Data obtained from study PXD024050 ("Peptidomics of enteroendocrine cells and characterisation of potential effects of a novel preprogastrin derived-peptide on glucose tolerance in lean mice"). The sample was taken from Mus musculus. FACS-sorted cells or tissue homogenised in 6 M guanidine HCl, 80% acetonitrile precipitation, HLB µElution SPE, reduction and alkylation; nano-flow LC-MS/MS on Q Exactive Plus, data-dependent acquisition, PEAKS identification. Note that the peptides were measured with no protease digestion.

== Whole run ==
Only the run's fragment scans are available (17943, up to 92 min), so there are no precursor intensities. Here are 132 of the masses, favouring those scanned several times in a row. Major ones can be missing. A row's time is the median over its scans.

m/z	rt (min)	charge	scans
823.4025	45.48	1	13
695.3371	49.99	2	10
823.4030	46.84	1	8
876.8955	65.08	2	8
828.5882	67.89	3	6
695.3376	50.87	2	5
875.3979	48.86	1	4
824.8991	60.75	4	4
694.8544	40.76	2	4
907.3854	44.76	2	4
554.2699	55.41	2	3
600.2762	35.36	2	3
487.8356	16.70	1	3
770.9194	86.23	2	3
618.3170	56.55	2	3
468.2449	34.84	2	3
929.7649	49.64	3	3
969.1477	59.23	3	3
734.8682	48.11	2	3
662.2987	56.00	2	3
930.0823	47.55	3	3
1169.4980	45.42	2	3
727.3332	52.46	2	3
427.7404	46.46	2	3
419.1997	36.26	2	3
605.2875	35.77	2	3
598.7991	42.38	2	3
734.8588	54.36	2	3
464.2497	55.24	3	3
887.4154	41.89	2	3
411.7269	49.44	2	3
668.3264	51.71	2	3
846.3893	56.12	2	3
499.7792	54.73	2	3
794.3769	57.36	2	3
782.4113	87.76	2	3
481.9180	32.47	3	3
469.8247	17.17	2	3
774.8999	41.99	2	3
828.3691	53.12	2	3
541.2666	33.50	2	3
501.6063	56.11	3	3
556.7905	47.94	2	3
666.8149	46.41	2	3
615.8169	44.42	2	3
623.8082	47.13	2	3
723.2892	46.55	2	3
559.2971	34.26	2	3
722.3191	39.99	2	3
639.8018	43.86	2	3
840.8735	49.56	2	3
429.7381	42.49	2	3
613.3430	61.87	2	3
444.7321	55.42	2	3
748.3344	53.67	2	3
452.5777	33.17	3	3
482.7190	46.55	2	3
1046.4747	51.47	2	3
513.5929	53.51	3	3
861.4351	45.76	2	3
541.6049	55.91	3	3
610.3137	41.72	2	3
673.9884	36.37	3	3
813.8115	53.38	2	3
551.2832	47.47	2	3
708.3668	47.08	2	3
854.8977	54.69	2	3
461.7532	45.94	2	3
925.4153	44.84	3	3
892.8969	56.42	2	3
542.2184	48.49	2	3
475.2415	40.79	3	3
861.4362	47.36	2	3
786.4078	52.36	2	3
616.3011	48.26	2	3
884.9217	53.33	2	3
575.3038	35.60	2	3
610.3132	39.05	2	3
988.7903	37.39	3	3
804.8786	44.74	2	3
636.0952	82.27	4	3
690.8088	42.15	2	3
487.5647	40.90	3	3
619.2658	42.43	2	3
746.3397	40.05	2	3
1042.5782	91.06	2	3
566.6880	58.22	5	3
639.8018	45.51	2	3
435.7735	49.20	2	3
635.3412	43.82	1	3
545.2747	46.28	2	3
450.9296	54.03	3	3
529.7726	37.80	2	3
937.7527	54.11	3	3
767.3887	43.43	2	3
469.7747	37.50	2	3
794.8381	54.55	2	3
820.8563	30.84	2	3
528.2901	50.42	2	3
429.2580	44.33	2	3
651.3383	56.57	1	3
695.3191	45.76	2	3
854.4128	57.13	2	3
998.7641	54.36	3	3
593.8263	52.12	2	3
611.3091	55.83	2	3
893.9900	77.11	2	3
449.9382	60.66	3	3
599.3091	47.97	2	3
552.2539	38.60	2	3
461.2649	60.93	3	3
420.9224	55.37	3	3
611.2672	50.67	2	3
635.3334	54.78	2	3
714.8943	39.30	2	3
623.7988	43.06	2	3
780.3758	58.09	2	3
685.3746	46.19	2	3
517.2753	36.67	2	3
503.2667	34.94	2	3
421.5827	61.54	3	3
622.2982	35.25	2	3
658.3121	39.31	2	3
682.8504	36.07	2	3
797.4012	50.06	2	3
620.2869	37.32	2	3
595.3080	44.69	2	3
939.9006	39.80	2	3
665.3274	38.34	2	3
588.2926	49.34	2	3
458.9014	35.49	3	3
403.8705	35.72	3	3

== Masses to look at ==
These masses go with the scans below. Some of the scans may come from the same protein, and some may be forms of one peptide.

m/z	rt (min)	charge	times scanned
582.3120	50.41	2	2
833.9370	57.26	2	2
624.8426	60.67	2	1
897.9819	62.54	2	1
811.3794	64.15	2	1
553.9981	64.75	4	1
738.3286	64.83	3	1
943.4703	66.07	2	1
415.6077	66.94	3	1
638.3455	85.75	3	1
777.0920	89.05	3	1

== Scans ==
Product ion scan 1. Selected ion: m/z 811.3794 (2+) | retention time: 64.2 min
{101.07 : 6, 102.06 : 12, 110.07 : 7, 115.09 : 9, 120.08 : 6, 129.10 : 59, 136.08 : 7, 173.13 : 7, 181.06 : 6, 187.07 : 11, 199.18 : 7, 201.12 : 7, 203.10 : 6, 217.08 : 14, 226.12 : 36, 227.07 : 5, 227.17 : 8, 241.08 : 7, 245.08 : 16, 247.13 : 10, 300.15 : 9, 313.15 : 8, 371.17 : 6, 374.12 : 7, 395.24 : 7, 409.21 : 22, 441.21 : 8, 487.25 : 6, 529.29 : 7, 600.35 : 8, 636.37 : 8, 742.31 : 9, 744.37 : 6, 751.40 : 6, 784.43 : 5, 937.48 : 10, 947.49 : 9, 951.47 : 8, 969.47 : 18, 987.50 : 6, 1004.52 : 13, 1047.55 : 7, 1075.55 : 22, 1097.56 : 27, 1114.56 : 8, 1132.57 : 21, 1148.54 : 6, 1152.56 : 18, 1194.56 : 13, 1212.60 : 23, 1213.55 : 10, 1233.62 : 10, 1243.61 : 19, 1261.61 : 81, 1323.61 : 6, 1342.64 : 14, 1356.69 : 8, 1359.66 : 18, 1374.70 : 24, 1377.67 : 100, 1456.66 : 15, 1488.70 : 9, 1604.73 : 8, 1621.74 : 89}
Best match: DEPQSQWDKVKDF
Reliability: high
Source protein: Apolipoprotein A-I (Apoa1, Q00623)
Peak labels: 101.07 is Q immonium, 102.06 is E immonium, 120.08 is F immonium, 217.08 is a2, 227.07 is b2-H2O, 245.08 is b2, 313.15 is int(PQS), 409.21 is y3, 441.21 is int(PQSQ), 636.37 is y5, 742.31 is int(PQSQWD), 751.40 is y6, 937.48 is y7, 1152.56 is y9, 1213.55 is b10, 1359.66 is y11-H2O, 1377.67 is y11, 1456.66 is b12, 1488.70 is y12-H2O, 1621.74 is precursor
Probably co-isolated: LGTTRAPSYGAGELLD, 2+, precursor 810.91. Ions: 247.13 is y2, 600.35 is b6, 784.43 is b8, 947.49 is b9, 1004.52 is b10, 1075.55 is b11, 1132.57 is b12, 1261.61 is b13, 1374.70 is b14

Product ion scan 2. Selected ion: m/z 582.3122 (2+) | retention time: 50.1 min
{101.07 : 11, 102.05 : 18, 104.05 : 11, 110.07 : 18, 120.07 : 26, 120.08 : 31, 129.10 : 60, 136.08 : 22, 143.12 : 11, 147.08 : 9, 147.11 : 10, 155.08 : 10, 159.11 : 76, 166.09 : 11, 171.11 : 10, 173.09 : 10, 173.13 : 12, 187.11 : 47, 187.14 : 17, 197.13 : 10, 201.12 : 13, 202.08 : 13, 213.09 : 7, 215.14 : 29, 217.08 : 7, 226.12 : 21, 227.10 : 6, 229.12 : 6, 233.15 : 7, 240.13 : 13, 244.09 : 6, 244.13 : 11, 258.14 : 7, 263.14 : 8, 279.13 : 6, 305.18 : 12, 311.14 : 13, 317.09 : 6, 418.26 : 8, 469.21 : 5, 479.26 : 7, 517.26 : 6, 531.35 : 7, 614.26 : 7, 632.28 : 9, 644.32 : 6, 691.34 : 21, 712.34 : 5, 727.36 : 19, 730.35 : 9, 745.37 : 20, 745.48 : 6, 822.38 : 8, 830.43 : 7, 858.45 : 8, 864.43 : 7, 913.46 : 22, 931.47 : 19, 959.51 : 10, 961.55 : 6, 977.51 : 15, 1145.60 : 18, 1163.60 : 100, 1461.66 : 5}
Best match: SVIDKASETLT
Reliability: high
Source protein: Apolipoprotein A-I (Apoa1, Q00623)
Peak labels: 102.05 is y1-H2O, 120.07 is y1, 159.11 is a2, 187.11 is b2, 215.14 is y2-H2O, 233.15 is y2, 864.43 is y8, 913.46 is b9-H2O, 931.47 is b9, 959.51 is y9-H2O, 977.51 is y9, 1163.60 is precursor

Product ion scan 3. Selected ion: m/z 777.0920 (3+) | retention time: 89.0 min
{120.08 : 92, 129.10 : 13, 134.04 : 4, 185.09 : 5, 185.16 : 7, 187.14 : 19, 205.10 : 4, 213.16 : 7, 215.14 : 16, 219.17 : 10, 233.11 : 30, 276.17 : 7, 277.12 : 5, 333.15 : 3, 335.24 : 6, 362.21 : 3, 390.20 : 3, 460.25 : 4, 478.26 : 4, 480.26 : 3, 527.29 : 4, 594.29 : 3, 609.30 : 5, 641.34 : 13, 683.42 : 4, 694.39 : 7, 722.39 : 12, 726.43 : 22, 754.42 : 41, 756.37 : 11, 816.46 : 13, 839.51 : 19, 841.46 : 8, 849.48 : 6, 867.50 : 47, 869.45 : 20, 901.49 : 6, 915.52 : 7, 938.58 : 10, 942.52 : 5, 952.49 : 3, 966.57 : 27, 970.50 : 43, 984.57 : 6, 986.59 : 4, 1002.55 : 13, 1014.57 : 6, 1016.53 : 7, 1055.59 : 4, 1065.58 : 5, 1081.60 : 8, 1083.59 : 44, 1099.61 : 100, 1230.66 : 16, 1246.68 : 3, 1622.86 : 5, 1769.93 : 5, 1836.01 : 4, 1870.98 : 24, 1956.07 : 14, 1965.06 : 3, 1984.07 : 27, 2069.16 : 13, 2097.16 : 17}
Best match: TLFKGFFELFPSVSRNLLVD
Reliability: high
Source protein: Aspartyl aminopeptidase (Dnpep, Q9Z2W0)
Peak labels: 120.08 is F immonium, 134.04 is y1, 185.09 is int(PS), 185.16 is int(LV-CO), 187.14 is a2, 205.10 is int(GF), 213.16 is int(LV), 215.14 is b2, 233.11 is y2, 276.17 is int(FK), 277.12 is int(FE), 362.21 is b3, 390.20 is int(FEL), 480.26 is int(FKGF), 527.29 is int(PSVSR), 641.34 is int(PSVSRN), 694.39 is b6, 816.46 is y7, 841.46 is b7, 915.52 is y8, 952.49 is b8-H2O, 970.50 is b8, 1002.55 is y9, 1055.59 is a9, 1065.58 is b9-H2O, 1081.60 is y10-H2O, 1083.59 is b9, 1099.61 is y10, 1230.66 is b10, 1246.68 is y11, 1870.98 is b16, 1956.07 is a17, 1984.07 is b17, 2069.16 is a18, 2097.16 is b18

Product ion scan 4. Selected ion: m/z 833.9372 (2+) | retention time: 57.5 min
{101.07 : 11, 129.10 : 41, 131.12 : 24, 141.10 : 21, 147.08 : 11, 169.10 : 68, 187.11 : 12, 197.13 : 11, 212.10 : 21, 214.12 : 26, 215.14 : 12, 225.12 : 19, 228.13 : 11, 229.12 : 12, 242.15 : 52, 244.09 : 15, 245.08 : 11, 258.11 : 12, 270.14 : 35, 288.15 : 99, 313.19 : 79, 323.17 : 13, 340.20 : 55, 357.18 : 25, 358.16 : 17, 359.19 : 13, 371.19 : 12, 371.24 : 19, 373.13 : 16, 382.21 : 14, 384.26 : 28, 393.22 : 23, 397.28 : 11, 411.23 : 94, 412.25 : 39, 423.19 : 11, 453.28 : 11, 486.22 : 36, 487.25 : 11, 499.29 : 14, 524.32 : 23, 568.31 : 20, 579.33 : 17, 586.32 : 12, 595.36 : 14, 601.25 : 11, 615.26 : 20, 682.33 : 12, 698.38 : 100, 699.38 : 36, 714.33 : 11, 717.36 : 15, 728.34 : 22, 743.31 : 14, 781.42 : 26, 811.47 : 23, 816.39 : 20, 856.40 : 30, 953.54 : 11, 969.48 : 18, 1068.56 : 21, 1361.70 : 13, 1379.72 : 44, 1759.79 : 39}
Best match: LQDEIDAALPNKAPAT
Reliability: high
Source protein: Cytochrome P450 3A13 (Cyp3a13, Q64464)
Peak labels: 101.07 is Q immonium, 225.12 is b2-NH3, 242.15 is b2, 258.11 is int(DAA), 270.14 is y3-H2O, 288.15 is y3, 340.20 is int(PNK), 357.18 is b3, 358.16 is int(DEI), 359.19 is y4, 371.19 is int(IDAA), 373.13 is int(QDE), 411.23 is int(PNKA), 453.28 is int(LPNK), 486.22 is b4, 579.33 is int(PNKAPA), 698.38 is y7, 714.33 is b6, 811.47 is y8, 856.40 is b8, 953.54 is y10, 969.48 is b9, 1068.56 is y11, 1361.70 is b13-H2O, 1379.72 is b13

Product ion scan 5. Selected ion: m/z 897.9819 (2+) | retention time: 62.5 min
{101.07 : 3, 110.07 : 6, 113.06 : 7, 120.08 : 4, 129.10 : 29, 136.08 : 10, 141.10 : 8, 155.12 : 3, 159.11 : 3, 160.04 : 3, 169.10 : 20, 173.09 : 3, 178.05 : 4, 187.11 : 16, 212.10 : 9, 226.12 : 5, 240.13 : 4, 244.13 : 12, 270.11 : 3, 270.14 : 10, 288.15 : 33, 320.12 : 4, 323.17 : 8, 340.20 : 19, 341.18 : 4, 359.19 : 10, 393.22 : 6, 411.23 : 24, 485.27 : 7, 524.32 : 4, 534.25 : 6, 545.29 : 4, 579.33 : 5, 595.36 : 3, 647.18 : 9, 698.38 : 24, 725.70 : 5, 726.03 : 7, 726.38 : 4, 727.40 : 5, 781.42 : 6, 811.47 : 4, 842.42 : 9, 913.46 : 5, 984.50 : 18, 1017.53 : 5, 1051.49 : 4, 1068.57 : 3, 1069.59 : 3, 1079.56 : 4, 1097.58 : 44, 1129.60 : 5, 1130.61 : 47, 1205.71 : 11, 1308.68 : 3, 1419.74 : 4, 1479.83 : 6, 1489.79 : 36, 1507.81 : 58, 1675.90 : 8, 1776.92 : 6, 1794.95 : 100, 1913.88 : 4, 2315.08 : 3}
Against scan 4, this peptide measures about 128.09 Da heavier. The peaks in common include that scan's y3, y4, y7, y8 and y11. Moved by the same mass: that scan's b3 to 485.27 (b4 here), b6 to 842.42 (b7 here), b8 to 984.50 (b9 here), b9 to 1097.58 (b10 here), b13 to 1507.81 (b14 here).
Best match: KLQDEIDAALPNKAPAT
Reliability: high
Source protein: Cytochrome P450 3A13 (Cyp3a13, Q64464)
Peak labels: 101.07 is Q immonium, 173.09 is y2-H2O, 240.13 is int(APA), 270.14 is y3-H2O, 288.15 is y3, 340.20 is int(PNK), 341.18 is y4-H2O, 359.19 is y4, 411.23 is int(PNKA), 485.27 is b4, 698.38 is y7, 727.40 is b6, 811.47 is y8, 842.42 is b7, 913.46 is b8, 984.50 is b9, 1068.57 is y11, 1069.59 is a10, 1079.56 is b10-H2O, 1097.58 is b10, 1308.68 is b12, 1419.74 is b13-NH3, 1489.79 is b14-H2O, 1507.81 is b14, 1675.90 is b16, 1794.95 is precursor

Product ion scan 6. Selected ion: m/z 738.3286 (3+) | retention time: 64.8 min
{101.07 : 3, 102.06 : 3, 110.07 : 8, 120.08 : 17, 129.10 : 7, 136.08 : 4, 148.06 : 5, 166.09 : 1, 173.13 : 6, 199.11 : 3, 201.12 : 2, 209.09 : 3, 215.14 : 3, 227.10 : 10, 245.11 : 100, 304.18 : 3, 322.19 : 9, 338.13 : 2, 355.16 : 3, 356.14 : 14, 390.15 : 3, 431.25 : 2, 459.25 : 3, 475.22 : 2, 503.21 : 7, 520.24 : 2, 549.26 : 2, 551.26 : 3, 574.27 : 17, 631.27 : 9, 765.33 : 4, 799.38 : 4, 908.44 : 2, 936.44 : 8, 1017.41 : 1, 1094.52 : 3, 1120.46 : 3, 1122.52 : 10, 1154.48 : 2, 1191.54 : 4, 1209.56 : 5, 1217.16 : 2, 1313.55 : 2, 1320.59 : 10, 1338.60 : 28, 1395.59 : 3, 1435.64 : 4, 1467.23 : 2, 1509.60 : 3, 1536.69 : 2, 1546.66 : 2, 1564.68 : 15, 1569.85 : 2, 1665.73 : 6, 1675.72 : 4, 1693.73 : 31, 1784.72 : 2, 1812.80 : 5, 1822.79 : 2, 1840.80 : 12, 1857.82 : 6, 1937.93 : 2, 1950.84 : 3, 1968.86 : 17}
Best match: ALHHDPQHWSEPEEFQPE
Reliability: high
Source protein: Cytochrome P450 3A11 (Cyp3a11, Q64459)
Peak labels: 102.06 is E immonium, 110.07 is H immonium, 120.08 is F immonium, 148.06 is y1, 227.10 is y2-H2O, 245.11 is y2, 304.18 is b3-H2O, 322.19 is b3, 355.16 is y3-H2O, 356.14 is y3-NH3, 390.15 is int(HHD), 431.25 is a4, 459.25 is b4, 503.21 is y4-NH3, 520.24 is y4, 549.26 is int(PQHW), 574.27 is b5, 631.27 is y5-H2O, 765.33 is int(PQHWSE), 799.38 is b7, 908.44 is a8, 936.44 is b8, 1094.52 is a9, 1122.52 is b9, 1191.54 is b10-H2O, 1209.56 is b10, 1320.59 is b11-H2O, 1338.60 is b11, 1435.64 is b12, 1536.69 is a13, 1564.68 is b13, 1665.73 is a14, 1675.72 is b14-H2O, 1693.73 is b14, 1812.80 is a15, 1822.79 is b15-H2O, 1840.80 is b15, 1950.84 is b16-H2O, 1968.86 is b16

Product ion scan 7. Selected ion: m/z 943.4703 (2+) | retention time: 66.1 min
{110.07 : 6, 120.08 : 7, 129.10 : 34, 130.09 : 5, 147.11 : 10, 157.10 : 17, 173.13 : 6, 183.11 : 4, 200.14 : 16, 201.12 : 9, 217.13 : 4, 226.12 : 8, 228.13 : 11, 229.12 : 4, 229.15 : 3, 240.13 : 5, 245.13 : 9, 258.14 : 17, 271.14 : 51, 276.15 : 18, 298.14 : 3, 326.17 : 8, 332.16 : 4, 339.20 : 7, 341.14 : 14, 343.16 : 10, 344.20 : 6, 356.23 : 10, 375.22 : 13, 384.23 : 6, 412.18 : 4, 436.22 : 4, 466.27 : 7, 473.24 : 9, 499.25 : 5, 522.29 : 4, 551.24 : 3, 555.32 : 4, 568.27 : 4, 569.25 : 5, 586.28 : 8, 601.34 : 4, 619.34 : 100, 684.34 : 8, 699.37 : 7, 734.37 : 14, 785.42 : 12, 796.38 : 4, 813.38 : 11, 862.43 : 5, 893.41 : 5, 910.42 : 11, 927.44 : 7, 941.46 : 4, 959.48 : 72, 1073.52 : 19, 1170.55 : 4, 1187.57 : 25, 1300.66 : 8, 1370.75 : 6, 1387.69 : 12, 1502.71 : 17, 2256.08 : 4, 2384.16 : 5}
Best match: GVNIDSLNNPQDPFVEK
Reliability: high
Source protein: Cytochrome P450 3A13 (Cyp3a13, Q64464)
Peak labels: 120.08 is F immonium, 129.10 is a2, 130.09 is y1-NH3, 147.11 is y1, 157.10 is b2, 173.13 is int(SL-CO), 183.11 is int(SL-H2O), 200.14 is int(NI-CO), 201.12 is int(SL), 217.13 is int(PF-CO), 226.12 is int(PQ), 228.13 is int(NI), 229.12 is int(ID), 245.13 is int(PF), 258.14 is y2-H2O, 271.14 is b3, 276.15 is y2, 341.14 is int(PQD), 343.16 is int(NID), 344.20 is int(PFV), 356.23 is a4, 375.22 is y3, 384.23 is b4, 473.24 is int(PFVE), 499.25 is b5, 522.29 is y4, 568.27 is b6-H2O, 569.25 is b6-NH3, 586.28 is b6, 601.34 is y5-H2O, 619.34 is y5, 684.34 is int(PQDPFV), 699.37 is b7, 734.37 is y6, 796.38 is b8-NH3, 862.43 is y7, 910.42 is b9-NH3, 927.44 is b9, 959.48 is y8, 1073.52 is y9, 1170.55 is y10-NH3, 1187.57 is y10, 1300.66 is y11, 1387.69 is y12, 1502.71 is y13

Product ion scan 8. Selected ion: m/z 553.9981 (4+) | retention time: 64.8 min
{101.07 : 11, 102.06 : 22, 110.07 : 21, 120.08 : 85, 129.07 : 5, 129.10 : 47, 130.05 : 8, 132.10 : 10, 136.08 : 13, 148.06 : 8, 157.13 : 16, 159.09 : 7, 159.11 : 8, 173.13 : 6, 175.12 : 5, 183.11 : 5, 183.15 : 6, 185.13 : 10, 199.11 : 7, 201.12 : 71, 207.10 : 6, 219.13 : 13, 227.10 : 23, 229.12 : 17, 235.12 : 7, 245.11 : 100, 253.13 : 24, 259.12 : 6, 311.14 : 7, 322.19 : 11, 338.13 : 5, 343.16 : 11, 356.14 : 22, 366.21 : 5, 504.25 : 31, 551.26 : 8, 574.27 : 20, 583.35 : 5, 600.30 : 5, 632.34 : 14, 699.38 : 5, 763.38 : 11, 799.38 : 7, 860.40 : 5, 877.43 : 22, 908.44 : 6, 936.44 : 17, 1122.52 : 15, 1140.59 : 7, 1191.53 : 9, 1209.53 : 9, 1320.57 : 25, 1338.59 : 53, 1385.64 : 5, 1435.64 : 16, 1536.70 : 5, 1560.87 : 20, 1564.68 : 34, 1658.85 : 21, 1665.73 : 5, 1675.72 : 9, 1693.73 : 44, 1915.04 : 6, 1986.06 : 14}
The same neutral mass as scan 6, in a different charge state and at about the same time. Recurring here: scan 6's b8, b9, b11, b12, b13, b14, y1 and y2.
Best match: ALHHDPQHWSEPEEFQPE
Reliability: high
Source protein: Cytochrome P450 3A11 (Cyp3a11, Q64459)
Peak labels: 102.06 is E immonium, 110.07 is H immonium, 120.08 is F immonium, 130.05 is y1-H2O, 148.06 is y1, 157.13 is a2, 159.09 is W immonium, 185.13 is b2, 227.10 is y2-H2O, 245.11 is y2, 322.19 is b3, 356.14 is y3-NH3, 574.27 is b5, 799.38 is b7, 908.44 is a8, 936.44 is b8, 1122.52 is b9, 1191.53 is b10-H2O, 1320.57 is b11-H2O, 1338.59 is b11, 1435.64 is b12, 1536.70 is a13, 1564.68 is b13, 1665.73 is a14, 1675.72 is b14-H2O, 1693.73 is b14

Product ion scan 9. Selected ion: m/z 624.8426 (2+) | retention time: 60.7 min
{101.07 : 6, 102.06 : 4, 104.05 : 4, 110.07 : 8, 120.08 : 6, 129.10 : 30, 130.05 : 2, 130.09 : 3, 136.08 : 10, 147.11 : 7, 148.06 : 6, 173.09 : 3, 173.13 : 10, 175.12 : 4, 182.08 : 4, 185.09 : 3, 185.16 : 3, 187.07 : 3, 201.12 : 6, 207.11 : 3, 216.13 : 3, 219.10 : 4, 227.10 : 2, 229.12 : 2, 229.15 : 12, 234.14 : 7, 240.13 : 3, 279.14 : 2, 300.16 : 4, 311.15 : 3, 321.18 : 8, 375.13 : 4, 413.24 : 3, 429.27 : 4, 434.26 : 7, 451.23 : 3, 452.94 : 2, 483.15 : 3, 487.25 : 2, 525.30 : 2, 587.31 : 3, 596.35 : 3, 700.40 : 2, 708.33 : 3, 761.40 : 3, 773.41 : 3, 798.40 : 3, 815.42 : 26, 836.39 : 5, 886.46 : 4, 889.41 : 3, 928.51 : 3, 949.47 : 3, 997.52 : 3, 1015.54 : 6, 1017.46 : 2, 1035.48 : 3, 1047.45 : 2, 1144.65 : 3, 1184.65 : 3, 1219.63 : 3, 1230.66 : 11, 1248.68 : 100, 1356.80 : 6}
Best match: RTEISIDISSK
Reliability: high
Source protein: Septin-9 (Septin9, Q80UG5)
Peak labels: 102.06 is E immonium, 129.10 is y1-H2O, 130.09 is y1-NH3, 147.11 is y1, 216.13 is y2-H2O, 234.14 is y2, 321.18 is y3, 434.26 is y4, 587.31 is b5, 700.40 is b6, 798.40 is b7-NH3, 815.42 is b7, 928.51 is b8, 997.52 is b9-H2O, 1015.54 is b9, 1248.68 is precursor

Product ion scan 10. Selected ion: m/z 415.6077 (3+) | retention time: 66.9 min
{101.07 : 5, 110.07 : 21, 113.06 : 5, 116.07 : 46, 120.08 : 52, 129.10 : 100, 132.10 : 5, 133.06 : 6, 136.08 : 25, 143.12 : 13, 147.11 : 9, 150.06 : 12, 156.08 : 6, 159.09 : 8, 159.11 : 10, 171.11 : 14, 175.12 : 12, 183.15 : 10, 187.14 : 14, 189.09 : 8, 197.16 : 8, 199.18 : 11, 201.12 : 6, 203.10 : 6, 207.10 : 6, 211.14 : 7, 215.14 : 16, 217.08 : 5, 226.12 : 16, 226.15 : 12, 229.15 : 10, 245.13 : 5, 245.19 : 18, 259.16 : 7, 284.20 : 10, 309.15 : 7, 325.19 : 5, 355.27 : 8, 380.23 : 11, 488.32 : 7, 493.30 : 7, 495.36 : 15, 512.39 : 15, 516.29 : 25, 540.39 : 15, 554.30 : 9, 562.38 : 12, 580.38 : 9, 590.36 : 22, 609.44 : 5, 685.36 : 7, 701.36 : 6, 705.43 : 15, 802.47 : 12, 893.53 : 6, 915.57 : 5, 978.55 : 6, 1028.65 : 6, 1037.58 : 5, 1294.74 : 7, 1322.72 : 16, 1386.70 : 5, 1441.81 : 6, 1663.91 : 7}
Best match: KKLGIPGPKPLP
Reliability: fairly high
Source protein: Cytochrome P450 3A13 (Cyp3a13, Q64464) (or a close relative)
Peak labels: 116.07 is y1, 129.10 is b2(2+), 211.14 is y2-H2O, 229.15 is y2, 284.20 is int(LGI), 325.19 is int(GIPG), 380.23 is int(PGPK), 512.39 is a5, 540.39 is b5, 590.36 is int(PGPKPL), 705.43 is y7

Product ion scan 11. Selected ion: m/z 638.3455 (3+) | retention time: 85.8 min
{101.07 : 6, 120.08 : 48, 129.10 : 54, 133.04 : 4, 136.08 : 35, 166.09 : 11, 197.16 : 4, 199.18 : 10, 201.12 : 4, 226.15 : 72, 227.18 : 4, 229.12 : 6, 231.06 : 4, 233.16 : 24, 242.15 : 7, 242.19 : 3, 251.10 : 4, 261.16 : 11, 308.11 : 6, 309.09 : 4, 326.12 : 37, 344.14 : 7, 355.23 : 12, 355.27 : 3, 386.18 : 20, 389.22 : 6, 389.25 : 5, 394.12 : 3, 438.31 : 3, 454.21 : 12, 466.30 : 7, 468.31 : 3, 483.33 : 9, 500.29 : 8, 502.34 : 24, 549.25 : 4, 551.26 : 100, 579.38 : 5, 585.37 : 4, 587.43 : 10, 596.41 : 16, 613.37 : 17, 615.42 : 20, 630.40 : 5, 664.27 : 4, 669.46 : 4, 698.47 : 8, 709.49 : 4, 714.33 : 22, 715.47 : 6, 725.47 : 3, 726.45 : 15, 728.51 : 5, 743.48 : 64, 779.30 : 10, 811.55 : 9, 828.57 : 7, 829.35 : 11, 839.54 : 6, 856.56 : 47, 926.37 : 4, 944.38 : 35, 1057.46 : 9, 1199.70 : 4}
Best match: FLKIIQLLDDYPKC(cam)F
Reliability: high
Source protein: Large ribosomal subunit protein uL10 (Rplp0, P14869)
Peak labels: 120.08 is F immonium, 133.04 is C(cam) immonium, 136.08 is Y immonium, 166.09 is y1, 199.18 is int(II-CO), 201.12 is int(LD-CO), 226.15 is int(PK), 227.18 is int(II), 229.12 is int(LD), 231.06 is int(DD), 233.16 is a2, 242.15 is int(IQ), 242.19 is int(LK), 261.16 is b2, 308.11 is y2-H2O, 326.12 is y2, 344.14 is int(LDD), 355.23 is int(IIQ), 355.27 is int(LKI), 386.18 is int(PKC(cam)), 389.22 is int(YPK), 389.25 is b3, 394.12 is int(DDY), 454.21 is y3, 483.33 is int(KIIQ), 502.34 is b4, 549.25 is int(YPKC(cam)), 551.26 is y4, 587.43 is a5, 615.42 is b5, 714.33 is y5, 725.47 is b6-H2O, 726.45 is b6-NH3, 743.48 is b6, 828.57 is a7, 829.35 is y6, 839.54 is b7-NH3, 856.56 is b7, 926.37 is y7-H2O, 944.38 is y7, 1057.46 is y8, 1199.70 is b10

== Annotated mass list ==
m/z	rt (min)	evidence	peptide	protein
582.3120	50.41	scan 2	SVIDKASETLT	Apoa1
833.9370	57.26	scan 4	LQDEIDAALPNKAPAT	Cyp3a13
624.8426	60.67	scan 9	RTEISIDISSK	Septin9
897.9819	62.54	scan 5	KLQDEIDAALPNKAPAT	Cyp3a13
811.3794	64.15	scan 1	DEPQSQWDKVKDF	Apoa1
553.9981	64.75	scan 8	ALHHDPQHWSEPEEFQPE	Cyp3a11
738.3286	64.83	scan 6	ALHHDPQHWSEPEEFQPE	Cyp3a11
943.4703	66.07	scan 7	GVNIDSLNNPQDPFVEK	Cyp3a13
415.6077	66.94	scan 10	KKLGIPGPKPLP	Cyp3a13 (or a close relative)
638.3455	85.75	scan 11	FLKIIQLLDDYPKC(cam)F	Rplp0
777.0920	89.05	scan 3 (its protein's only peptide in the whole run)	TLFKGFFELFPSVSRNLLVD	Dnpep (rests on one peptide)

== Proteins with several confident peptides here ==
- Scans 1 and 2: 2 peptides of Apolipoprotein A-I (Apoa1, Q00623). These scans cover residues 25-37 and 252-262 of its 264 residues.
- Scans 4, 5, 7 and 10: 4 peptides of Cytochrome P450 3A13 (Cyp3a13, Q64464). These scans cover residues 34-45, 190-206 and 330-346 of its 503 residues. 1 of the peptides could also come from a close relative.